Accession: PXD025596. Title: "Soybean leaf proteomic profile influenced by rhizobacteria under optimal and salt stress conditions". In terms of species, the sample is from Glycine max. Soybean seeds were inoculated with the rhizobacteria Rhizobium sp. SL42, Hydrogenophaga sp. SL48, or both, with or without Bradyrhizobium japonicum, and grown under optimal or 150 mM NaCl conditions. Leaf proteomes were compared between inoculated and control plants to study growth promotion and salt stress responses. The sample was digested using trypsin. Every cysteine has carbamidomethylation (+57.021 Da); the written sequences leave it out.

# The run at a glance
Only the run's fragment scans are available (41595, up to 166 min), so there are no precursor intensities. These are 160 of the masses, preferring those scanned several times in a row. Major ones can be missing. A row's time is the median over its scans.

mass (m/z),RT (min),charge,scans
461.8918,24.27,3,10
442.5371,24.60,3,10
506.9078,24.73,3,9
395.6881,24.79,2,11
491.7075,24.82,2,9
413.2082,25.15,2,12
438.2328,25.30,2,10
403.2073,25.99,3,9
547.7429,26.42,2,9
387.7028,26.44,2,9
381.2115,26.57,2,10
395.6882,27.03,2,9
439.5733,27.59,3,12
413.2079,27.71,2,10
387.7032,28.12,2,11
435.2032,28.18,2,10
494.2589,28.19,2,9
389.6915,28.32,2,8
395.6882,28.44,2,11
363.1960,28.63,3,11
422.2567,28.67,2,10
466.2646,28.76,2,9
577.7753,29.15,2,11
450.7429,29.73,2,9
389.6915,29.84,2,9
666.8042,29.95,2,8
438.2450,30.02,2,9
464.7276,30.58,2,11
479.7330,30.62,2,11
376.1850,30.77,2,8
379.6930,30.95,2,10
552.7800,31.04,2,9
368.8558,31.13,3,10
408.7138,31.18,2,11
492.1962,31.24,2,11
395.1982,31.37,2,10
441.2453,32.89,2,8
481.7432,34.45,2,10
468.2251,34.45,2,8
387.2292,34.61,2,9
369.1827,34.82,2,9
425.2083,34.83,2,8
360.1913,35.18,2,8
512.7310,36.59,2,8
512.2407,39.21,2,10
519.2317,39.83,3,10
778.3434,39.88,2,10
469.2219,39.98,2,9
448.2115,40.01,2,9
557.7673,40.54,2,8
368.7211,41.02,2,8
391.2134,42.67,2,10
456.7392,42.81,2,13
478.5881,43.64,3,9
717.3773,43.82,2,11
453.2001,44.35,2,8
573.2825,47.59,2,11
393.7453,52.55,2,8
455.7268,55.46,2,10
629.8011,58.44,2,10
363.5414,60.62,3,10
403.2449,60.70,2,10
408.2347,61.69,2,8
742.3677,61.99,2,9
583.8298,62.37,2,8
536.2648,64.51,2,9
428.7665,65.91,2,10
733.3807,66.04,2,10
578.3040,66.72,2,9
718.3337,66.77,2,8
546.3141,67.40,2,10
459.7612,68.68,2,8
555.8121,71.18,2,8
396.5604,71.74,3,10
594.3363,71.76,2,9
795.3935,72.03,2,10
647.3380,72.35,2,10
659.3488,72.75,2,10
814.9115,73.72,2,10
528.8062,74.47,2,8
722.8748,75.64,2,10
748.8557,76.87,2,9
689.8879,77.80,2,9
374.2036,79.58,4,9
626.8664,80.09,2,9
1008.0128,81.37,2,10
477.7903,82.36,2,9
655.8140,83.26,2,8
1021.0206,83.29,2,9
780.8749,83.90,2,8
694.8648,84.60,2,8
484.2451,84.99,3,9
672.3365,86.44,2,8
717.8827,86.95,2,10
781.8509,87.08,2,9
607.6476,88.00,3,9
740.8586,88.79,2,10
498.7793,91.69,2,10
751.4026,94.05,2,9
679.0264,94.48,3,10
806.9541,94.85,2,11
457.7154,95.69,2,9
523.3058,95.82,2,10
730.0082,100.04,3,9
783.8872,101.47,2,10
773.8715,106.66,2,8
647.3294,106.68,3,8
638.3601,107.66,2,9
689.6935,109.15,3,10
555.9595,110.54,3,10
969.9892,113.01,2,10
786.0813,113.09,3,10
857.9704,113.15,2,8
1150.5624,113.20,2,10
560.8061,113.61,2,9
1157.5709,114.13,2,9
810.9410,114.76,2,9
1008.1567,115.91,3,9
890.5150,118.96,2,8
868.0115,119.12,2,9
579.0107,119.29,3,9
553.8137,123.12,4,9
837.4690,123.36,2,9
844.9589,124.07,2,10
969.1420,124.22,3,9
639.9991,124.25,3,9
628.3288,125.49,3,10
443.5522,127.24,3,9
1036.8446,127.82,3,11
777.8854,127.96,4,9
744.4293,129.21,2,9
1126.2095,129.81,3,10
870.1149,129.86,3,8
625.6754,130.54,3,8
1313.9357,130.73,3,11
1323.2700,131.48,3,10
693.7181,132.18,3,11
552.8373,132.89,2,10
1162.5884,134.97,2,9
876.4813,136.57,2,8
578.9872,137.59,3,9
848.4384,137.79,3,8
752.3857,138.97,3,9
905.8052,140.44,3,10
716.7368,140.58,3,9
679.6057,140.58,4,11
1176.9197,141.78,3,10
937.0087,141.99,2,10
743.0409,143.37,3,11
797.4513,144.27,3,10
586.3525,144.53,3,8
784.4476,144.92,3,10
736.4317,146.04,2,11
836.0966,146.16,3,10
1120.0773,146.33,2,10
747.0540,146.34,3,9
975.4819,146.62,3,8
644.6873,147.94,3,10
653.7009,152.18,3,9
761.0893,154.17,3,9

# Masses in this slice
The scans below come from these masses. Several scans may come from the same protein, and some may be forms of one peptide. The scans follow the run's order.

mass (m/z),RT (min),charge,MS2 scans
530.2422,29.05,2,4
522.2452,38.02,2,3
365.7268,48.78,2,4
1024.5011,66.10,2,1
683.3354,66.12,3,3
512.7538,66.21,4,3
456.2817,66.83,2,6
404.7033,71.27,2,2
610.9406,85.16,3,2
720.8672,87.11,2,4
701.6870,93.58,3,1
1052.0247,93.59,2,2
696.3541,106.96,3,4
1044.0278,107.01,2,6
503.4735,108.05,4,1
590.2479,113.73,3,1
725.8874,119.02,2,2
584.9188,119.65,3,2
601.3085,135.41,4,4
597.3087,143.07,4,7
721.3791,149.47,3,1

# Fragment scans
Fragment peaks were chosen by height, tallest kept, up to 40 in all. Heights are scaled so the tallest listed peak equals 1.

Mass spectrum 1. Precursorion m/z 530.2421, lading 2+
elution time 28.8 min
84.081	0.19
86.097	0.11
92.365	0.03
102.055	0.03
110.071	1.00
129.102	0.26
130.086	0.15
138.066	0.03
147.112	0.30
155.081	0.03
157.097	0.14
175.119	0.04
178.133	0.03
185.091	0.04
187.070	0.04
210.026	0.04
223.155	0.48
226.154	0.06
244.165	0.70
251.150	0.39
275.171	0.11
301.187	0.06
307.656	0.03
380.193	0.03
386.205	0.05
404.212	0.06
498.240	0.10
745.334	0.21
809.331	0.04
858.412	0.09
Sequences that fit: {"HLEEM[Oxidation]EGAK": "near certain"}
Peak identities: imm(K-NH3) (84.08), imm(L/I) (86.10), imm(E) (102.06), imm(H) (110.07), y1-H2O (129.10), y1-NH3 (130.09), y1 (147.11), internal-EG (187.07), a2 (223.16), b2 (251.15), y3 (275.17), b3 (380.19), y4-H2O (386.21), y4 (404.21), parent-CH4SO^2 (498.24), y7-CH4SO (745.33), y7 (809.33), y8-CH4SO (858.41)

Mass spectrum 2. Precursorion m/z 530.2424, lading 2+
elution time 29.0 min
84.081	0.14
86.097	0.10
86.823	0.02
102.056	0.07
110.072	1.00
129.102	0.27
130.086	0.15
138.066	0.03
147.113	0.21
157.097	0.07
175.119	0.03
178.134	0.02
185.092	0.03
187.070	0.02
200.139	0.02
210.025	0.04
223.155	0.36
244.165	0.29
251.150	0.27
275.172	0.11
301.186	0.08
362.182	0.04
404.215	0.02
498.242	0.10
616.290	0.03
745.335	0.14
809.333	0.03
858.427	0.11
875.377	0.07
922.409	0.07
The same precursor as scan 1 and at about the same time. The peaks in common include that scan's b2, y1, y3, y4 and y7.
Sequences that fit: {"HLEEM[Oxidation]EGAK": "near certain"}
Peak identities: imm(K-NH3) (84.08), imm(L/I) (86.10), imm(E) (102.06), imm(H) (110.07), y1-H2O (129.10), y1-NH3 (130.09), y1 (147.11), internal-EG (187.07), y2-H2O (200.14), a2 (223.16), b2 (251.15), y3 (275.17), b3-H2O (362.18), y4 (404.22), parent-CH4SO^2 (498.24), y6-CH4SO (616.29), y7-CH4SO (745.34), y7 (809.33)

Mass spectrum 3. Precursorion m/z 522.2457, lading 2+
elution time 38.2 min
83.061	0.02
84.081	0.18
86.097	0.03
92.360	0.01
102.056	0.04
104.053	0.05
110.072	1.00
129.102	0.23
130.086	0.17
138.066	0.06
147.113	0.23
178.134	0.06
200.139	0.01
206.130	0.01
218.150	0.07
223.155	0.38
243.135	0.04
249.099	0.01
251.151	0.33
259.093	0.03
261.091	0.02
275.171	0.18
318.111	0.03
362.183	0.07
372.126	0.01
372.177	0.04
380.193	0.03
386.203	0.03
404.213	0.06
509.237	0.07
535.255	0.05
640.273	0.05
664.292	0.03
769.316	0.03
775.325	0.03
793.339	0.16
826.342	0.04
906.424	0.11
Compared with scan 1, this peptide measures about 15.99 Da lighter. Shared peaks include scan 1's b2, b3, y1, y3 and y4. Shifted by that mass: scan 1's y7 to 793.34.
Sequences that fit: {"HLEEMEGAK": "near certain"}
Peak identities: imm(K-NH3) (84.08), imm(L/I) (86.10), imm(E) (102.06), imm(M) (104.05), imm(H) (110.07), y1-H2O (129.10), y1-NH3 (130.09), y1 (147.11), y2-H2O (200.14), y2 (218.15), a2 (223.16), internal-LE (243.14), b2 (251.15), internal-EE (259.09), internal-EM (261.09), y3 (275.17), internal-MEG (318.11), b3-H2O (362.18), internal-LEE (372.18), b3 (380.19), y4-H2O (386.20), y4 (404.21), b4 (509.24), y5 (535.26), b5 (640.27), y6 (664.29), b6 (769.32), y7-H2O (775.33), y7 (793.34), b7 (826.34), y8 (906.42)

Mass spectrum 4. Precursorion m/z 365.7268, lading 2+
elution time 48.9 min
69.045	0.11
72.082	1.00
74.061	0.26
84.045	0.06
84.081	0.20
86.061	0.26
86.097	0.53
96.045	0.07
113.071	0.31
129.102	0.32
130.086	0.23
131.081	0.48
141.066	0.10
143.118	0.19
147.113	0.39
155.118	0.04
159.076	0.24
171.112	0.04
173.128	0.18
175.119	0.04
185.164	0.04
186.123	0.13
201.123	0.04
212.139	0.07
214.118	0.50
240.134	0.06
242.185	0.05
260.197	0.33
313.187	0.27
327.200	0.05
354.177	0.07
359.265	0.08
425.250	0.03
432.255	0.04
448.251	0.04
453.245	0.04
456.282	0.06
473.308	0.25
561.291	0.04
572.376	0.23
Sequences that fit: {"GTVNVLK": "near certain"}
Peak identities: imm(V) (72.08), imm(T) (74.06), imm(K-NH3) (84.08), imm(L/I) (86.10), y1-H2O (129.10), y1-NH3 (130.09), a2 (131.08), b2-H2O (141.07), y1 (147.11), b2 (159.08), internal-TV-CO (173.13), internal-VN-CO (186.12), internal-TV (201.12), internal-VN (214.12), b3-H2O (240.13), y2-H2O (242.19), y2 (260.20), internal-VNV (313.19), internal-NVL (327.20), b4-H2O (354.18), y3 (359.27), b5-H2O (453.25), y4-NH3 (456.28), y4 (473.31), y5 (572.38)

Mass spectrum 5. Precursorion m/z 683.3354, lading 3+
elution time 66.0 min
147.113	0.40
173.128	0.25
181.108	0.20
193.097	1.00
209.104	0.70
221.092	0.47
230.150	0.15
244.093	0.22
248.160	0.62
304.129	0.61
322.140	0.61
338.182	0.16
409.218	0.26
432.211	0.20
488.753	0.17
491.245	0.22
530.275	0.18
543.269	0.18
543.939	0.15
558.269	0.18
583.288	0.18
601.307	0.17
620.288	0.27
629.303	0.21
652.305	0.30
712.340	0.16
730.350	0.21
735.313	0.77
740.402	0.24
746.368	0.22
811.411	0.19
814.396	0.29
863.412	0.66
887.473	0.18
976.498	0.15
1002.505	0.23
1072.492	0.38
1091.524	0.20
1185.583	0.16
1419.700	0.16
Sequences that fit: {"GYTVHATVQDIKDENETK": "near certain"}
Peak identities: y1 (147.11), internal-HA-CO (181.11), a2 (193.10), internal-HA (209.10), b2 (221.09), y2-H2O (230.15), internal-QD (244.09), y2 (248.16), b3-H2O (304.13), b3 (322.14), internal-TVH (338.18), internal-TVHA (409.22), y7^2 (432.21), y8^2 (488.75), y4 (491.25), a5 (530.28), b5 (558.27), a6 (601.31), y5 (620.29), b6 (629.30), b7-H2O (712.34), b7 (730.35), y6 (735.31), b8-H2O (811.41), y14^2 (814.40), y7 (863.41), y8 (976.50), b10 (1072.49), y9 (1091.52), b11 (1185.58), y12 (1419.70)

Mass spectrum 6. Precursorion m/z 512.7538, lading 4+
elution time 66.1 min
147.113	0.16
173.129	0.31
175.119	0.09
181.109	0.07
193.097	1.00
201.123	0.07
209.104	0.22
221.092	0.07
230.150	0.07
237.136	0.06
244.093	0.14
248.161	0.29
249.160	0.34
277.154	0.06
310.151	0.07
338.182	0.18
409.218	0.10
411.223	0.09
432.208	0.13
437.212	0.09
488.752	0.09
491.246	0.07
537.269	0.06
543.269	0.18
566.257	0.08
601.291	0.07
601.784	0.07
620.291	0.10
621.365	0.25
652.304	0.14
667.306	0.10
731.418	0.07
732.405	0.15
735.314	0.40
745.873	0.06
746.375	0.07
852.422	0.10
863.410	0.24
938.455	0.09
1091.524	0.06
Same neutral mass as scan 5, in a different charge state and at about the same time. Recurring here: scan 5's y2, y4, y5, y6, y7, y7^2, y8^2 and y9.
Sequences that fit: {"GYTVHATVQDIKDENETK": "near certain"}
Peak identities: y1 (147.11), internal-TV-CO (173.13), internal-HA-CO (181.11), a2 (193.10), internal-TV (201.12), internal-HA (209.10), b2 (221.09), y2-H2O (230.15), internal-VH (237.14), y2 (248.16), internal-HAT (310.15), internal-TVH (338.18), internal-TVHA (409.22), y7^2 (432.21), y8^2 (488.75), y4 (491.25), y14^3 (543.27), y10-H2O^2 (601.29), y10-NH3^2 (601.78), y5 (620.29), y6 (735.31), y13^2 (745.87), y13^2+i (746.38), y7 (863.41), y9 (1091.52)
Looks chimeric with: AGDESHSALTEFDR/3 at m/z 512.23, with y1 (175.12), b3 (244.09), y3 (437.21), y4 (566.26), y5 (667.31), y8 (938.46)

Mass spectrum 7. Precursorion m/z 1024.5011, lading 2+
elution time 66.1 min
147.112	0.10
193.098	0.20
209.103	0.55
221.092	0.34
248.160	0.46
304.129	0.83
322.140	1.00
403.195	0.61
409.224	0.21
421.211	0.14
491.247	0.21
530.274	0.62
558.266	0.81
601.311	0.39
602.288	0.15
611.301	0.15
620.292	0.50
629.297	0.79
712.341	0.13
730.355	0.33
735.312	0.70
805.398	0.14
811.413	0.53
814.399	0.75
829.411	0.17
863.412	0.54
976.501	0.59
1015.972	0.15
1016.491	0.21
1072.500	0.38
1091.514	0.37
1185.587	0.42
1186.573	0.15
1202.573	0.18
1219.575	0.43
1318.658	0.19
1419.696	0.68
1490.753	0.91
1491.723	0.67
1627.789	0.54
The same neutral mass as scan 6, at another charge and at about the same time. Recurring here: that scan's b2, y1, y2, y4, y5, y6, y7 and y9.
Sequences that fit: {"GYTVHATVQDIKDENETK": "near certain"}
Peak identities: y1 (147.11), a2 (193.10), internal-HA (209.10), b2 (221.09), y2 (248.16), b3-H2O (304.13), b3 (322.14), b4-H2O (403.20), b4 (421.21), y4 (491.25), a5 (530.27), b5 (558.27), a6 (601.31), y5-H2O (602.29), b6-H2O (611.30), y5 (620.29), b6 (629.30), b7-H2O (712.34), b7 (730.36), y6 (735.31), y14-H2O^2 (805.40), b8-H2O (811.41), y14^2 (814.40), b8 (829.41), y7 (863.41), y8 (976.50), parent-NH3^2 (1015.97), b10 (1072.50), y9 (1091.51), b11 (1185.59), y10-NH3 (1202.57), y10 (1219.58), y11 (1318.66), y12 (1419.70), y13 (1490.75), y14 (1627.79)

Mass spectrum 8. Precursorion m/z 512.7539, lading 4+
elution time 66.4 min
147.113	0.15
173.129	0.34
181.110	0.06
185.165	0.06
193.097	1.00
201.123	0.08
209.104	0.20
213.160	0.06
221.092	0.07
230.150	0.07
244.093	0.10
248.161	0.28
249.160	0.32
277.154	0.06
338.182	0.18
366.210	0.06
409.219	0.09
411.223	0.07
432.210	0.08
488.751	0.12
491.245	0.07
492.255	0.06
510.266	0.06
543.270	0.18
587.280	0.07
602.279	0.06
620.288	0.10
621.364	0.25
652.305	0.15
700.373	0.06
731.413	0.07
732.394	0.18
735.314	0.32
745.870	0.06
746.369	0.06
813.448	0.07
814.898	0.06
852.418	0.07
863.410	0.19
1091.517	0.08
Same precursor as scan 6 and at about the same time. The peaks in common include that scan's y5, y6, y7, y7^2, y8^2, y9, y13^2 and y14^3.
Sequences that fit: {"GYTVHATVQDIKDENETK": "near certain"}
Peak identities: y1 (147.11), internal-TV-CO (173.13), internal-HA-CO (181.11), a2 (193.10), internal-TV (201.12), internal-HA (209.10), b2 (221.09), y2-H2O (230.15), internal-QD (244.09), y2 (248.16), internal-TVH (338.18), internal-TVHA (409.22), y7^2 (432.21), y8^2 (488.75), y4 (491.25), y14^3 (543.27), y5-H2O (602.28), y5 (620.29), y6 (735.31), y13^2 (745.87), y13^2+i (746.37), y7 (863.41), y9 (1091.52)

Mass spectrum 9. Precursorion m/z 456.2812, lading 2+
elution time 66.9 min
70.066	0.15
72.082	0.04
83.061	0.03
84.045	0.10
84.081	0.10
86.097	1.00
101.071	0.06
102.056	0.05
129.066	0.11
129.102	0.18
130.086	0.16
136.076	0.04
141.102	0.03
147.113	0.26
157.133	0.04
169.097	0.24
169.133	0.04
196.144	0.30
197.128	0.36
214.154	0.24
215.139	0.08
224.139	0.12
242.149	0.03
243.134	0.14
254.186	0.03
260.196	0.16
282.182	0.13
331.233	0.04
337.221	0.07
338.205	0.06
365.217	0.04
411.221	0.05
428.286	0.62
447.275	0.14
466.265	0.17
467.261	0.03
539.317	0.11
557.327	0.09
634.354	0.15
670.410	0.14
Sequences that fit: {"QILEPAIK": "near certain"}
Peak identities: imm(P) (70.07), imm(E-H2O) (84.05), imm(K-NH3) (84.08), imm(L/I) (86.10), a1 (101.07), imm(E) (102.06), y1-H2O (129.10), y1-NH3 (130.09), internal-PA-CO (141.10), y1 (147.11), internal-PA (169.10), a2 (214.15), internal-LE-CO (215.14), b2-H2O (224.14), b2 (242.15), internal-LE (243.13), y2 (260.20), internal-PAI (282.18), y3 (331.23), b3-H2O (337.22), b3-NH3 (338.21), internal-LEPA (411.22), y4 (428.29), parent-H2O^2 (447.28), b4-H2O (466.27), y5-H2O (539.32), y5 (557.33), b6-H2O (634.35), y6 (670.41)

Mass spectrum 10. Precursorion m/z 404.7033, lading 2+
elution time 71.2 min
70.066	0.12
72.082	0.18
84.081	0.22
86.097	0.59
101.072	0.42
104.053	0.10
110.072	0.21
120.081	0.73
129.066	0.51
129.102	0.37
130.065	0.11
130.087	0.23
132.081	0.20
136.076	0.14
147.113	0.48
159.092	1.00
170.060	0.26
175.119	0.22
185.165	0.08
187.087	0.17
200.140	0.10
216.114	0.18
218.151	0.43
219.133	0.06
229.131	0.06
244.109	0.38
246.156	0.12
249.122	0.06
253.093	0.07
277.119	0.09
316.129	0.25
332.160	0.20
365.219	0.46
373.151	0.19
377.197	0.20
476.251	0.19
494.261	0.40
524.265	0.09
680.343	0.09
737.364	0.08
Sequences that fit: {"AGWEFAK": "near certain"}
Peak identities: imm(K-NH3) (84.08), a2 (101.07), imm(F) (120.08), b2 (129.07), y1-H2O (129.10), y1-NH3 (130.09), y1 (147.11), imm(W) (159.09), y2-H2O (200.14), internal-GW-CO (216.11), y2 (218.15), internal-GW (244.11), internal-EF-CO (249.12), internal-EF (277.12), internal-WE (316.13), y5-NH3^2 (332.16), y3 (365.22), internal-GWE (373.15), y4-H2O (476.25), y4 (494.26), y5 (680.34), y6 (737.36)

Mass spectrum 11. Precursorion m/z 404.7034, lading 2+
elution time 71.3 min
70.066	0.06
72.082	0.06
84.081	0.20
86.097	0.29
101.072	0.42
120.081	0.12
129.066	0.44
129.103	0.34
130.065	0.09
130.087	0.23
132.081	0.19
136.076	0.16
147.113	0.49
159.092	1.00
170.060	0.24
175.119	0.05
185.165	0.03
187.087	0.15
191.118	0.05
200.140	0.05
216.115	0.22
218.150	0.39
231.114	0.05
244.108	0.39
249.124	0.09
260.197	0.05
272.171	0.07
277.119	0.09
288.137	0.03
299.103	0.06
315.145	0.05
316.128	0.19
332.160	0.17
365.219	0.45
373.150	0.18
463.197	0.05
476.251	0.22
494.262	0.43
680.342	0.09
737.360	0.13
The same precursor as scan 10 and at about the same time. Shared peaks include that scan's b2, y1, y2, y3, y4, y5 and y6.
Sequences that fit: {"AGWEFAK": "near certain"}
Peak identities: imm(K-NH3) (84.08), a2 (101.07), imm(F) (120.08), b2 (129.07), y1-H2O (129.10), y1-NH3 (130.09), y1 (147.11), imm(W) (159.09), y2-H2O (200.14), internal-GW-CO (216.12), y2 (218.15), internal-GW (244.11), internal-EF-CO (249.12), internal-EF (277.12), internal-WE-CO (288.14), b3 (315.15), internal-WE (316.13), y5-NH3^2 (332.16), y3 (365.22), internal-GWE (373.15), internal-WEF (463.20), y4-H2O (476.25), y4 (494.26), y5 (680.34), y6 (737.36)

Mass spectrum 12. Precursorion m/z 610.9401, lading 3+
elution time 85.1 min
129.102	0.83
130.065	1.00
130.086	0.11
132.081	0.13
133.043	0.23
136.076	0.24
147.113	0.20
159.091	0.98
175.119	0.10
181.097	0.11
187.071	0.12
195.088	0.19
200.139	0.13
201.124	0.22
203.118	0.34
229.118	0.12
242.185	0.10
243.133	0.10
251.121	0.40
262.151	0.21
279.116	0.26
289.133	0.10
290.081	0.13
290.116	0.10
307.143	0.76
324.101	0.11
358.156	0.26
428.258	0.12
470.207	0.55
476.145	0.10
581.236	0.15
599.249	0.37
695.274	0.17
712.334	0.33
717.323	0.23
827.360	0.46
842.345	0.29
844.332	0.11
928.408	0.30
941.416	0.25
Sequences that fit: {"IKGEECWTDLEYCK": "near certain"}
Peak identities: y1-H2O (129.10), y1-NH3 (130.09), imm(C(cam)) (133.04), imm(Y) (136.08), y1 (147.11), imm(W) (159.09), internal-GE (187.07), internal-DL-CO (201.12), internal-DL (229.12), b2 (242.19), internal-LE (243.13), y2-H2O (289.13), internal-EC (290.08), y2-NH3 (290.12), y2 (307.14), internal-YC (324.10), y3 (470.21), internal-GEEC (476.15), y4-H2O (581.24), y4 (599.25), y5 (712.33), b6 (717.32), y6 (827.36), y7 (928.41)

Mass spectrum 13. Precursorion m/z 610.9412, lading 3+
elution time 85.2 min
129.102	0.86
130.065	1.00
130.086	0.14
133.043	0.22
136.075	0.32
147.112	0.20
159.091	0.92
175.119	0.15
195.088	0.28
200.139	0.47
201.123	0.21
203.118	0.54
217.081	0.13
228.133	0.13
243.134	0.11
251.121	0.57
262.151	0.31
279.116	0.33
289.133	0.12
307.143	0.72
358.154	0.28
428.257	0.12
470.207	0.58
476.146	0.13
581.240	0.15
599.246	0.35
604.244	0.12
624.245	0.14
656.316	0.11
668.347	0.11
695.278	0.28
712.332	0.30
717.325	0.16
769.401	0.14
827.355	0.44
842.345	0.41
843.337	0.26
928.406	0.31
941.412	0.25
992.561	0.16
Same precursor as scan 12 and at about the same time. Shared peaks include scan 12's b6, y1, y2, y3, y4, y5, y6 and y7.
Sequences that fit: {"IKGEECWTDLEYCK": "near certain"}
Peak identities: y1-H2O (129.10), y1-NH3 (130.09), imm(C(cam)) (133.04), imm(Y) (136.08), y1 (147.11), imm(W) (159.09), y2-H2O (289.13), y2 (307.14), y3 (470.21), internal-GEEC (476.15), y4-H2O (581.24), y4 (599.25), y5 (712.33), b6 (717.33), y6 (827.36), y7 (928.41)

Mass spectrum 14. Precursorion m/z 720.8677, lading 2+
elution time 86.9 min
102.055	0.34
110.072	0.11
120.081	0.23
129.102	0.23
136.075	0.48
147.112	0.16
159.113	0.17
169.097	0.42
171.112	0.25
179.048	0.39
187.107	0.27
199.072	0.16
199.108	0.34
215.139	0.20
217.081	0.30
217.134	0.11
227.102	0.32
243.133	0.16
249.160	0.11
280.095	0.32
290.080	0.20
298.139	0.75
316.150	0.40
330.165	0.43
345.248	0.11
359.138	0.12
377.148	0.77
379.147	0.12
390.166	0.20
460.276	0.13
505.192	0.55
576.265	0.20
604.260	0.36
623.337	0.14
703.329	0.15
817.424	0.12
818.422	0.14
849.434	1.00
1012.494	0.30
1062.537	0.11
Sequences that fit: {"VSELYPEYDVVK": "near certain"}
Peak identities: imm(E) (102.06), y1-H2O (129.10), imm(Y) (136.08), y1 (147.11), a2 (159.11), b2-H2O (169.10), b2 (187.11), b3-H2O (298.14), b3 (316.15), internal-SEL (330.17), y3 (345.25), internal-YPE (390.17), y4 (460.28), internal-PEYD (505.19), internal-PEYDV (604.26), y5 (623.34), internal-PEYDVV (703.33), y7 (849.43), y8 (1012.49)

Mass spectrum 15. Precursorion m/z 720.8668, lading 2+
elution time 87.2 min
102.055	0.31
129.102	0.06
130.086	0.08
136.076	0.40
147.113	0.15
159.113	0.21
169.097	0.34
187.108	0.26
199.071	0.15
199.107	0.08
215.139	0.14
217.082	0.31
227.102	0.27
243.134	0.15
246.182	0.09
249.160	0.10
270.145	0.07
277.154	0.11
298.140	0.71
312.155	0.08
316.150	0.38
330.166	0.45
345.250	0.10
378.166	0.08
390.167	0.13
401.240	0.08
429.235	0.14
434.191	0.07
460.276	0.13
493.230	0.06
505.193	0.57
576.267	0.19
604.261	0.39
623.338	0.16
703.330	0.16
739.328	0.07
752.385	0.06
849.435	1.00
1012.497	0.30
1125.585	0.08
Same precursor as scan 14 and at about the same time. Recurring here: that scan's b2, b3, y1, y3, y4, y5, y7 and y8.
Sequences that fit: {"VSELYPEYDVVK": "near certain"}
Peak identities: imm(E) (102.06), y1-H2O (129.10), y1-NH3 (130.09), imm(Y) (136.08), y1 (147.11), a2 (159.11), b2-H2O (169.10), b2 (187.11), internal-SE-H2O (199.07), internal-PE-CO (199.11), internal-EL-CO (215.14), internal-SE (217.08), internal-PE (227.10), internal-EL (243.13), y2 (246.18), internal-LY-CO (249.16), internal-LY (277.15), b3-H2O (298.14), internal-SEL-H2O (312.16), b3 (316.15), internal-SEL (330.17), y3 (345.25), internal-YDV (378.17), internal-YPE (390.17), a4 (401.24), b4 (429.24), y4 (460.28), internal-SELY (493.23), internal-PEYD (505.19), internal-PEYDV (604.26), y5 (623.34), internal-PEYDVV (703.33), y6 (752.39), y7 (849.44), y8 (1012.50), y9 (1125.59)

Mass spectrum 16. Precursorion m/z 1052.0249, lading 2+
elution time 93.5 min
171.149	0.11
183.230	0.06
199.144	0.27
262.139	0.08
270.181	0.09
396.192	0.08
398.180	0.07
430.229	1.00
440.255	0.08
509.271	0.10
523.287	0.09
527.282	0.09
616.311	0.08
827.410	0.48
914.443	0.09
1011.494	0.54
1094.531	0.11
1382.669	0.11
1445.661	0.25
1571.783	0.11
Sequences that fit: {"VVATSSISSIM[Oxidation]PSPNWPADK": "very likely"}
Peak identities: a2 (171.15), b2 (199.14), y2 (262.14), b3 (270.18), internal-PNW (398.18), y4 (430.23), b5-H2O (440.26), b6-H2O (527.28), y5 (616.31), y7 (827.41), y8 (914.44), y9 (1011.49), y10-CH4SO (1094.53), y13 (1445.66)

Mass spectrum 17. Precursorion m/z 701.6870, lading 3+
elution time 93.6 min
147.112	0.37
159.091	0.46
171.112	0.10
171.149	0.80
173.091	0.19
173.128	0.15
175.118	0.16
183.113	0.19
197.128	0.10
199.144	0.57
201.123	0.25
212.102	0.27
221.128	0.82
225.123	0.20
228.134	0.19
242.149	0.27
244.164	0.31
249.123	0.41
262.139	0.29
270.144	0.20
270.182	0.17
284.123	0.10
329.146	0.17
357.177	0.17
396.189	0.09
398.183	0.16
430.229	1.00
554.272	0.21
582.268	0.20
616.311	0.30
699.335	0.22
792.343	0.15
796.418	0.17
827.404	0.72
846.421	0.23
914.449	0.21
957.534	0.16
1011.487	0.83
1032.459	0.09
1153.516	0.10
Same neutral mass as scan 16, in a different charge state and at about the same time. Recurring here: that scan's b2, b3, y2, y4, y5, y7 and y9.
Sequences that fit: {"VVATSSISSIM[Oxidation]PSPNWPADK": "very likely"}
Peak identities: y1 (147.11), imm(W) (159.09), internal-VA (171.11), a2 (171.15), internal-AT (173.09), internal-SI-CO (173.13), internal-SI-H2O (183.11), b2 (199.14), internal-SI (201.12), internal-PN (212.10), y2 (262.14), b3 (270.18), internal-PAD (284.12), internal-PSPN (396.19), internal-PNW (398.18), y4 (430.23), internal-PSPNW (582.27), y5 (616.31), y7 (827.40), y9 (1011.49)

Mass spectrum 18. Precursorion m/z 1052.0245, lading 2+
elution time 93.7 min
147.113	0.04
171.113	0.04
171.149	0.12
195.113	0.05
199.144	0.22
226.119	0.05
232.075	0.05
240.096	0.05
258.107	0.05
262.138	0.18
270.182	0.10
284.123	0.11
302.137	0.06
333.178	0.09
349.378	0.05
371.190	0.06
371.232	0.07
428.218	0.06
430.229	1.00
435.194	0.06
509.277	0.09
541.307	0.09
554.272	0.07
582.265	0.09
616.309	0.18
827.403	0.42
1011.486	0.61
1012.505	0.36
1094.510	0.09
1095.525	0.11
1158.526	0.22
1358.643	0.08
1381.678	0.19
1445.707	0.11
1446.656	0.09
Same precursor as scan 16 and at about the same time. Shared peaks include that scan's b2, b3, y2, y4, y5, y7 and y9.
Sequences that fit: {"VVATSSISSIM[Oxidation]PSPNWPADK": "near certain"}
Peak identities: y1 (147.11), internal-VA (171.11), a2 (171.15), b2 (199.14), y2 (262.14), b3 (270.18), internal-PAD (284.12), y3 (333.18), b4 (371.23), y4 (430.23), internal-SSIM[Oxidation] (435.19), internal-PSPNW (582.27), y5 (616.31), y7 (827.40), y9 (1011.49), y10 (1158.53), y12 (1358.64), y13-CH4SO (1381.68)

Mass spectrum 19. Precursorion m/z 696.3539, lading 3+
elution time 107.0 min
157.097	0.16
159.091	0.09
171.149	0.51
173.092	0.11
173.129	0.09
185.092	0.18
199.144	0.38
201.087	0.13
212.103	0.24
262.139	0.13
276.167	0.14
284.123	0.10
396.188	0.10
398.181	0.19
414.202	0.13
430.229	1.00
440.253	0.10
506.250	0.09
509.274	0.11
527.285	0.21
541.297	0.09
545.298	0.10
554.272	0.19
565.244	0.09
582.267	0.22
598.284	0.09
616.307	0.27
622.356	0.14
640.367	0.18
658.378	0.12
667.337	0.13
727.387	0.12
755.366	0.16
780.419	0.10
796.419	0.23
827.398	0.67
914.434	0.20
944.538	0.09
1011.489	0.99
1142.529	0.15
Against scan 18, the neutral mass is about 15.99 Da lighter. Recurring here: scan 18's b2, y2, y4, y5, y7 and y9. Moved by the same mass: scan 18's y10 to 1142.53.
Sequences that fit: {"VVATSSISSIMPSPNWPADK": "near certain"}
Peak identities: internal-PS-CO (157.10), imm(W) (159.09), a2 (171.15), internal-AT (173.09), internal-PS (185.09), b2 (199.14), internal-PN (212.10), y2 (262.14), internal-PAD (284.12), internal-PSPN (396.19), internal-PNW (398.18), y7^2 (414.20), y4 (430.23), b5-H2O (440.25), y9^2 (506.25), b6-H2O (527.29), b6 (545.30), internal-PSPNW (582.27), y5 (616.31), b7-H2O (640.37), b7 (658.38), y7 (827.40), y8 (914.43), y9 (1011.49), y10 (1142.53)

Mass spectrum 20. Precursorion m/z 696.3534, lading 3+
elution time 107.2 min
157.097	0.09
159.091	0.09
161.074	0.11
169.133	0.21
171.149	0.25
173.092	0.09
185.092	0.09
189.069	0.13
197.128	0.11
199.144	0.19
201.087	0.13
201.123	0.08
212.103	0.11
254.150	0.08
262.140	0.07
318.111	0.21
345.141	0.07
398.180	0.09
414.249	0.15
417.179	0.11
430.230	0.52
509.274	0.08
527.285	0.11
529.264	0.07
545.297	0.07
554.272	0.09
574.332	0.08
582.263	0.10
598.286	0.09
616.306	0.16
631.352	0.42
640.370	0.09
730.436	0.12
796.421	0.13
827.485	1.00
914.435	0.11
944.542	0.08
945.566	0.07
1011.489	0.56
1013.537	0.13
The same precursor as scan 19 and at about the same time. Recurring here: scan 19's b2, b6, y2, y4, y5, y8 and y9.
Sequences that fit: {"VVATSSISSIMPSPNWPADK": "very likely"}
Peak identities: imm(W) (159.09), a2 (171.15), b2 (199.14), y2 (262.14), internal-PNW (398.18), y4 (430.23), b6-H2O (527.29), b6 (545.30), internal-PSPNW (582.26), y5 (616.31), b7-H2O (640.37), y8 (914.44), y9 (1011.49)

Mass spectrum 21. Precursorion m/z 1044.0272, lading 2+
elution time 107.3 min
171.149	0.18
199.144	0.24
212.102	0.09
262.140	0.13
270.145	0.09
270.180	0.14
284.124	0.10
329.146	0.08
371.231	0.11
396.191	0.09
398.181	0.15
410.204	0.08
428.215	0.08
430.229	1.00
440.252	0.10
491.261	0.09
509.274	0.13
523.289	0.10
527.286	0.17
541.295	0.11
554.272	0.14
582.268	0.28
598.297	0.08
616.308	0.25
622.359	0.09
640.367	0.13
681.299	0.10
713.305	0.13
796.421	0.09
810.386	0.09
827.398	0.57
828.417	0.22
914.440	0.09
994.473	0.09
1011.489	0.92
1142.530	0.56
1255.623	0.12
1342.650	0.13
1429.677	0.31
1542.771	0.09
Same neutral mass as scan 19, at another charge and at about the same time. The peaks in common include that scan's b2, y2, y4, y5, y7, y8, y9 and y10.
Sequences that fit: {"VVATSSISSIMPSPNWPADK": "near certain"}
Peak identities: a2 (171.15), b2 (199.14), internal-PN (212.10), y2 (262.14), b3 (270.18), internal-PAD (284.12), b4 (371.23), internal-PSPN (396.19), internal-PNW (398.18), y4 (430.23), b5-H2O (440.25), b6-H2O (527.29), internal-PSPNW (582.27), y5-H2O (598.30), y5 (616.31), b7-H2O (640.37), internal-PNWPAD (681.30), y7-NH3 (810.39), y7 (827.40), y8 (914.44), y9-NH3 (994.47), y9 (1011.49), y10 (1142.53), y11 (1255.62), y12 (1342.65), y13 (1429.68), y14 (1542.77)

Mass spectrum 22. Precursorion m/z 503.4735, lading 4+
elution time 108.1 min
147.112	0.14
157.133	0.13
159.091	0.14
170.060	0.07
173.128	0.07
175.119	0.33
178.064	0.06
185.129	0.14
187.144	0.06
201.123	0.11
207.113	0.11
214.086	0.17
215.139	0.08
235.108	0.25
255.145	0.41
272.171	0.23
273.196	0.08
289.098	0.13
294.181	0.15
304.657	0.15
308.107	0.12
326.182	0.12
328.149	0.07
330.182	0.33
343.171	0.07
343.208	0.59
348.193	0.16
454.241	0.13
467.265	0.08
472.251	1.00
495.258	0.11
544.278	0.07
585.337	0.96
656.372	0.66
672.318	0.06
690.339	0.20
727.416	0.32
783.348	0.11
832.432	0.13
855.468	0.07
Sequences that fit: {"GGKETYEDFFM[Oxidation]GMAHFK": "toss-up"}
Peak identities: y1 (147.11), y2 (294.18), y6 (690.34)
Looks chimeric with: FSLFCQAALEAPR/3 at m/z 503.92, with y1 (175.12), b2 (235.11), y2 (272.17), y3 (343.21), b3 (348.19), y4 (472.25), b4 (495.26), y5 (585.34), y6 (656.37), b6 (783.35), y8 (855.47)

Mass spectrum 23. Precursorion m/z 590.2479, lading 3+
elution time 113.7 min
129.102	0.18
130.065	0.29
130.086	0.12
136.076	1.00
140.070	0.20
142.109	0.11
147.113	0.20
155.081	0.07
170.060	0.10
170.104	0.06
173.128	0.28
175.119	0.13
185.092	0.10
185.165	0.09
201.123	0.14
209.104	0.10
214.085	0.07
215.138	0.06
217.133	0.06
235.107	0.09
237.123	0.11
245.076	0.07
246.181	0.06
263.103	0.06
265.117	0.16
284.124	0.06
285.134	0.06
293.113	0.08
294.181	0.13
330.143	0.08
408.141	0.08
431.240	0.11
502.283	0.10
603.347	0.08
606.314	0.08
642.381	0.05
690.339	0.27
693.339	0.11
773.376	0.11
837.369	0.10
Sequences that fit: {"ETYEDFFM[Oxidation]GMAHFK": "very likely"}
Peak identities: y1-H2O (129.10), y1-NH3 (130.09), imm(Y) (136.08), y1 (147.11), y2 (294.18), internal-YED (408.14), y3 (431.24), y6 (690.34), y7-CH4SO (773.38), y7 (837.37)

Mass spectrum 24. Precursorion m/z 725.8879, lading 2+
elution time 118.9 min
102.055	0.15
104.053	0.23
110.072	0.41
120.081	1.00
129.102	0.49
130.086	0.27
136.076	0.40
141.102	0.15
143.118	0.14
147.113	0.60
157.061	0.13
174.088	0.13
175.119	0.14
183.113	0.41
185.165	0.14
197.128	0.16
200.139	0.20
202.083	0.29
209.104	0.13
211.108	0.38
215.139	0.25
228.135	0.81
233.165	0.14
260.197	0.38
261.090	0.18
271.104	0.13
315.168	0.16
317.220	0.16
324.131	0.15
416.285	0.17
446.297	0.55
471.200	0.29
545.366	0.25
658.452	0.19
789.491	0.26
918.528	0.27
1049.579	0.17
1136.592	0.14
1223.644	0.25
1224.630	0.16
Sequences that fit: {"INSSMEMLVSVLK": "near certain"}
Peak identities: imm(E) (102.06), imm(M) (104.05), y1-H2O (129.10), y1-NH3 (130.09), y1 (147.11), internal-NS-CO (174.09), a2 (200.14), internal-NS (202.08), b2-NH3 (211.11), b2 (228.14), y2 (260.20), internal-ME (261.09), b3 (315.17), y4 (446.30), y5 (545.37), y6 (658.45), y7 (789.49), y8 (918.53), y9 (1049.58), y11 (1223.64)

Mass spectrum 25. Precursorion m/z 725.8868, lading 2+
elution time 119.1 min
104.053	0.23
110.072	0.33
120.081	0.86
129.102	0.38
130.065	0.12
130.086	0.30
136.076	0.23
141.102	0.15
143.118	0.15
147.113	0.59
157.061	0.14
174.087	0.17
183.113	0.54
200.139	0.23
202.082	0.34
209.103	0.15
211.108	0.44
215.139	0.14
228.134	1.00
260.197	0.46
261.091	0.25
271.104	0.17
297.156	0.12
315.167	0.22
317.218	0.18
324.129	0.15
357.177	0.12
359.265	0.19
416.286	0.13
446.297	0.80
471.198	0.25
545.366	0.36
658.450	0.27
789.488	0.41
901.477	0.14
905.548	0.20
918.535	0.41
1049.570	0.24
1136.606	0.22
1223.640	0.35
The same precursor as scan 24 and at about the same time. Recurring here: that scan's y2, y4, y5, y6, y7, y8, y9 and y11.
Sequences that fit: {"INSSMEMLVSVLK": "near certain"}
Peak identities: imm(M) (104.05), y1-H2O (129.10), y1-NH3 (130.09), y1 (147.11), internal-NS-CO (174.09), a2 (200.14), internal-NS (202.08), b2-NH3 (211.11), b2 (228.13), y2 (260.20), internal-ME (261.09), b3-H2O (297.16), b3 (315.17), y3 (359.27), y4 (446.30), y5 (545.37), y6 (658.45), y7 (789.49), y8 (918.54), y9 (1049.57), y10 (1136.61), y11 (1223.64)

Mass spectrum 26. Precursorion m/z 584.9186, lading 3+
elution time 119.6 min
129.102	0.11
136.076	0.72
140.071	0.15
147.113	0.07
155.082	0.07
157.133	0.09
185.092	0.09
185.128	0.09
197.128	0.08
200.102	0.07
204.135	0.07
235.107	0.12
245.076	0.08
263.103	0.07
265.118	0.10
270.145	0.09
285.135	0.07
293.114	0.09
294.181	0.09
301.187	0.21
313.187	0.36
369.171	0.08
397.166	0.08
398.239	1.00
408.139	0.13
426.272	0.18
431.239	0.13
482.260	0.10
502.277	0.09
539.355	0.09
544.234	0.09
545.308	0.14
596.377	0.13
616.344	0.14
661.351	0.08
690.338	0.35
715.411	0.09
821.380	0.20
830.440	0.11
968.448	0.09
Against scan 23, the neutral mass is about 15.99 Da lighter. Recurring here: scan 23's y1, y2, y3 and y6. Shifted by that mass: that scan's y7 to 821.38.
Sequences that fit: {"ETYEDFFMGMAHFK": "near certain"}
Peak identities: y1-H2O (129.10), imm(Y) (136.08), y1 (147.11), y2 (294.18), internal-GMAH (397.17), internal-YED (408.14), y3 (431.24), y4 (502.28), y6 (690.34), y7 (821.38), y8 (968.45)

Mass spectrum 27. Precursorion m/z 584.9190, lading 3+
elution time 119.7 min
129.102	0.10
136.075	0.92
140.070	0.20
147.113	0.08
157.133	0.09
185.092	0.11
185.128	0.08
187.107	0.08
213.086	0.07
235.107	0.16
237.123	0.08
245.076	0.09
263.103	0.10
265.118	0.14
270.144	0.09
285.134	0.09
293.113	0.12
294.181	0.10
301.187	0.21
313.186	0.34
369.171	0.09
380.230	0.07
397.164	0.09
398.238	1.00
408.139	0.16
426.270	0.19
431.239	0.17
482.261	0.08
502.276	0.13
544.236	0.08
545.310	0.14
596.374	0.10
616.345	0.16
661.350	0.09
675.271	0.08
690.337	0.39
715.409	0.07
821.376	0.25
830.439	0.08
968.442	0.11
Same precursor as scan 26 and at about the same time. The peaks in common include that scan's y1, y2, y3, y4, y6, y7 and y8.
Sequences that fit: {"ETYEDFFMGMAHFK": "near certain"}
Peak identities: y1-H2O (129.10), imm(Y) (136.08), y1 (147.11), b2-H2O (213.09), y2 (294.18), internal-GMAH (397.16), internal-YED (408.14), y3 (431.24), y4 (502.28), y6 (690.34), y7 (821.38), y8 (968.44)

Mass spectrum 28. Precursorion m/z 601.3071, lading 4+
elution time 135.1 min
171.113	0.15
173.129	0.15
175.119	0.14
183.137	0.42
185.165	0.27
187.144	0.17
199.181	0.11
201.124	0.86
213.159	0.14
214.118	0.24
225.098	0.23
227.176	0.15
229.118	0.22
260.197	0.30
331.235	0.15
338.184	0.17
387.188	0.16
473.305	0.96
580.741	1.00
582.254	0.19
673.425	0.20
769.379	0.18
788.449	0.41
Sequences that fit: {"SHLHFFEM[Oxidation]DLLDIDSIAAAIK": "very likely"}
Peak identities: internal-SI-CO (173.13), internal-LL-CO (199.18), internal-SI (201.12), internal-AAA (214.12), b2 (225.10), internal-LL (227.18), b4-H2O^2 (229.12), y2 (260.20), y3 (331.24), b3 (338.18), internal-DSIA (387.19), y5 (473.31), b9^2 (580.74), y7 (673.43), b6 (769.38), y8 (788.45)

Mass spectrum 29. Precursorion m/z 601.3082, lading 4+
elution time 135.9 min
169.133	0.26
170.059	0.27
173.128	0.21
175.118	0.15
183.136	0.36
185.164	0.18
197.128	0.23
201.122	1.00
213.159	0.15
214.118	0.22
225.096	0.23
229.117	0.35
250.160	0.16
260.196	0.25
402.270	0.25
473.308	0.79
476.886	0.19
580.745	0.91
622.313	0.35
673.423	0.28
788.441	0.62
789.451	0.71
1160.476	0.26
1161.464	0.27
Same precursor as scan 28. The peaks in common include scan 28's b2, b9^2, y2, y5, y7 and y8.
Sequences that fit: {"SHLHFFEM[Oxidation]DLLDIDSIAAAIK": "very likely"}
Peak identities: internal-SI-CO (173.13), internal-SI (201.12), internal-AAA (214.12), b2 (225.10), b4-H2O^2 (229.12), y2 (260.20), y4 (402.27), y5 (473.31), b9^2 (580.75), b5 (622.31), y7 (673.42), y8 (788.44), b9 (1160.48)

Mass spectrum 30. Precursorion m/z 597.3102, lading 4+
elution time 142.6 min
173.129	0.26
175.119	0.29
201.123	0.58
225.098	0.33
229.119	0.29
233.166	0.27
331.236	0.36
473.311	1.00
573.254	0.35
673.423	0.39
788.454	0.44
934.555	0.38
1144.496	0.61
Against scan 28, the neutral mass is about 15.99 Da lighter. Recurring here: scan 28's b2, y3, y5, y7 and y8.
Sequences that fit: {"SHLHFFEMDLLDIDSIAAAIK": "very likely"}
Peak identities: internal-SI-CO (173.13), internal-SI (201.12), b2 (225.10), b4-H2O^2 (229.12), y3 (331.24), y5 (473.31), y7 (673.42), y8 (788.45), b9 (1144.50)

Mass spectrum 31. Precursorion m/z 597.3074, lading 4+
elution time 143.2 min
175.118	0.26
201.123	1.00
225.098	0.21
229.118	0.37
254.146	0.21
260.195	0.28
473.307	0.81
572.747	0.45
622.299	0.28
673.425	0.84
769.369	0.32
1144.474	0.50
The same precursor as scan 30. The peaks in common include that scan's b2, b9, y5 and y7.
Sequences that fit: {"SHLHFFEMDLLDIDSIAAAIK": "very likely"}
Peak identities: internal-SI (201.12), b2 (225.10), b4-H2O^2 (229.12), y2 (260.20), y5 (473.31), b9^2 (572.75), b5 (622.30), y7 (673.43), b6 (769.37), b9 (1144.47)

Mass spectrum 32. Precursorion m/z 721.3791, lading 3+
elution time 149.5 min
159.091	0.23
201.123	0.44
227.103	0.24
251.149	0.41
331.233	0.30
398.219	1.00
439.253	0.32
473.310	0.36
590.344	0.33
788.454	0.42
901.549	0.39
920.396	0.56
Against scan 31, this peptide measures about 224.09 Da lighter. Shared peaks include that scan's y5. Moved by the same mass: that scan's b5 to 398.22 (b3 here), b9 to 920.40 (b7 here).
Sequences that fit: {"LHFFEMDLLDIDSIAAAIK": "very likely"}
Peak identities: internal-SI (201.12), b2 (251.15), y3 (331.23), b3 (398.22), y5 (473.31), y8 (788.45), y9 (901.55), b7 (920.40)

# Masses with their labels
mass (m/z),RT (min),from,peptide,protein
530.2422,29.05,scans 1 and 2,HLEEM[Oxidation]EGAK,NAD-dependent epimerase/dehydratase domain-containing protein (A0A0R4J4L1)
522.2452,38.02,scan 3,HLEEMEGAK,NAD-dependent epimerase/dehydratase domain-containing protein (A0A0R4J4L1)
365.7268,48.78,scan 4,GTVNVLK,NAD-dependent epimerase/dehydratase domain-containing protein (A0A0R4J4L1)
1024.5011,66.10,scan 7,GYTVHATVQDIKDENETK,NAD-dependent epimerase/dehydratase domain-containing protein (A0A0R4J4L1)
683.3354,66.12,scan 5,GYTVHATVQDIKDENETK,NAD-dependent epimerase/dehydratase domain-containing protein (A0A0R4J4L1)
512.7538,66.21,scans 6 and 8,GYTVHATVQDIKDENETK,NAD-dependent epimerase/dehydratase domain-containing protein (A0A0R4J4L1)
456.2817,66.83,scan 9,QILEPAIK,NAD-dependent epimerase/dehydratase domain-containing protein (A0A0R4J4L1)
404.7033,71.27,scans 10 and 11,AGWEFAK,a variant or close relative of NAD-dependent epimerase/dehydratase domain-containing protein (A0A0R4J4L1)
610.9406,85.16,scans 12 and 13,IKGEECWTDLEYCK,NAD-dependent epimerase/dehydratase domain-containing protein (A0A0R4J4L1)
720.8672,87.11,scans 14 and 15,VSELYPEYDVVK,a variant or close relative of NAD-dependent epimerase/dehydratase domain-containing protein (A0A0R4J4L1)
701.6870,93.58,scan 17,VVATSSISSIM[Oxidation]PSPNWPADK,NAD-dependent epimerase/dehydratase domain-containing protein (A0A0R4J4L1)
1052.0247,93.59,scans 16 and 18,VVATSSISSIM[Oxidation]PSPNWPADK,NAD-dependent epimerase/dehydratase domain-containing protein (A0A0R4J4L1)
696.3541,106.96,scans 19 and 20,VVATSSISSIMPSPNWPADK,NAD-dependent epimerase/dehydratase domain-containing protein (A0A0R4J4L1)
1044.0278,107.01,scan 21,VVATSSISSIMPSPNWPADK,NAD-dependent epimerase/dehydratase domain-containing protein (A0A0R4J4L1)
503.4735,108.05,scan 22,GGKETYEDFFM[Oxidation]GMAHFK (only a guess),"a variant or close relative of NAD-dependent epimerase/dehydratase domain-containing protein (A0A0R4J4L1), if the peptide is right"
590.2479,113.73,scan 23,ETYEDFFM[Oxidation]GMAHFK,a variant or close relative of NAD-dependent epimerase/dehydratase domain-containing protein (A0A0R4J4L1)
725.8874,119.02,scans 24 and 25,INSSMEMLVSVLK,a variant or close relative of NAD-dependent epimerase/dehydratase domain-containing protein (A0A0R4J4L1)
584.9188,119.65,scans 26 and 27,ETYEDFFMGMAHFK,a variant or close relative of NAD-dependent epimerase/dehydratase domain-containing protein (A0A0R4J4L1)
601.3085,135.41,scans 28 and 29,SHLHFFEM[Oxidation]DLLDIDSIAAAIK,NAD-dependent epimerase/dehydratase domain-containing protein (A0A0R4J4L1)
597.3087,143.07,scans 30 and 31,SHLHFFEMDLLDIDSIAAAIK,NAD-dependent epimerase/dehydratase domain-containing protein (A0A0R4J4L1)
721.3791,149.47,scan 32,LHFFEMDLLDIDSIAAAIK,NAD-dependent epimerase/dehydratase domain-containing protein (A0A0R4J4L1)

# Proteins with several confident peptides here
- Scans 1, 2, 3, 4, 5, 6, 7, 8, 9, 10, 11, 12, 13, 14, 15, 16, 17, 18, 19, 20, 21, 23, 24, 25, 26, 27, 28, 29, 30, 31 and 32: 12 peptides of NAD-dependent epimerase/dehydratase domain-containing protein (LOC100806281, A0A0R4J4L1) or of its close relatives. Scan 22 may belong here too.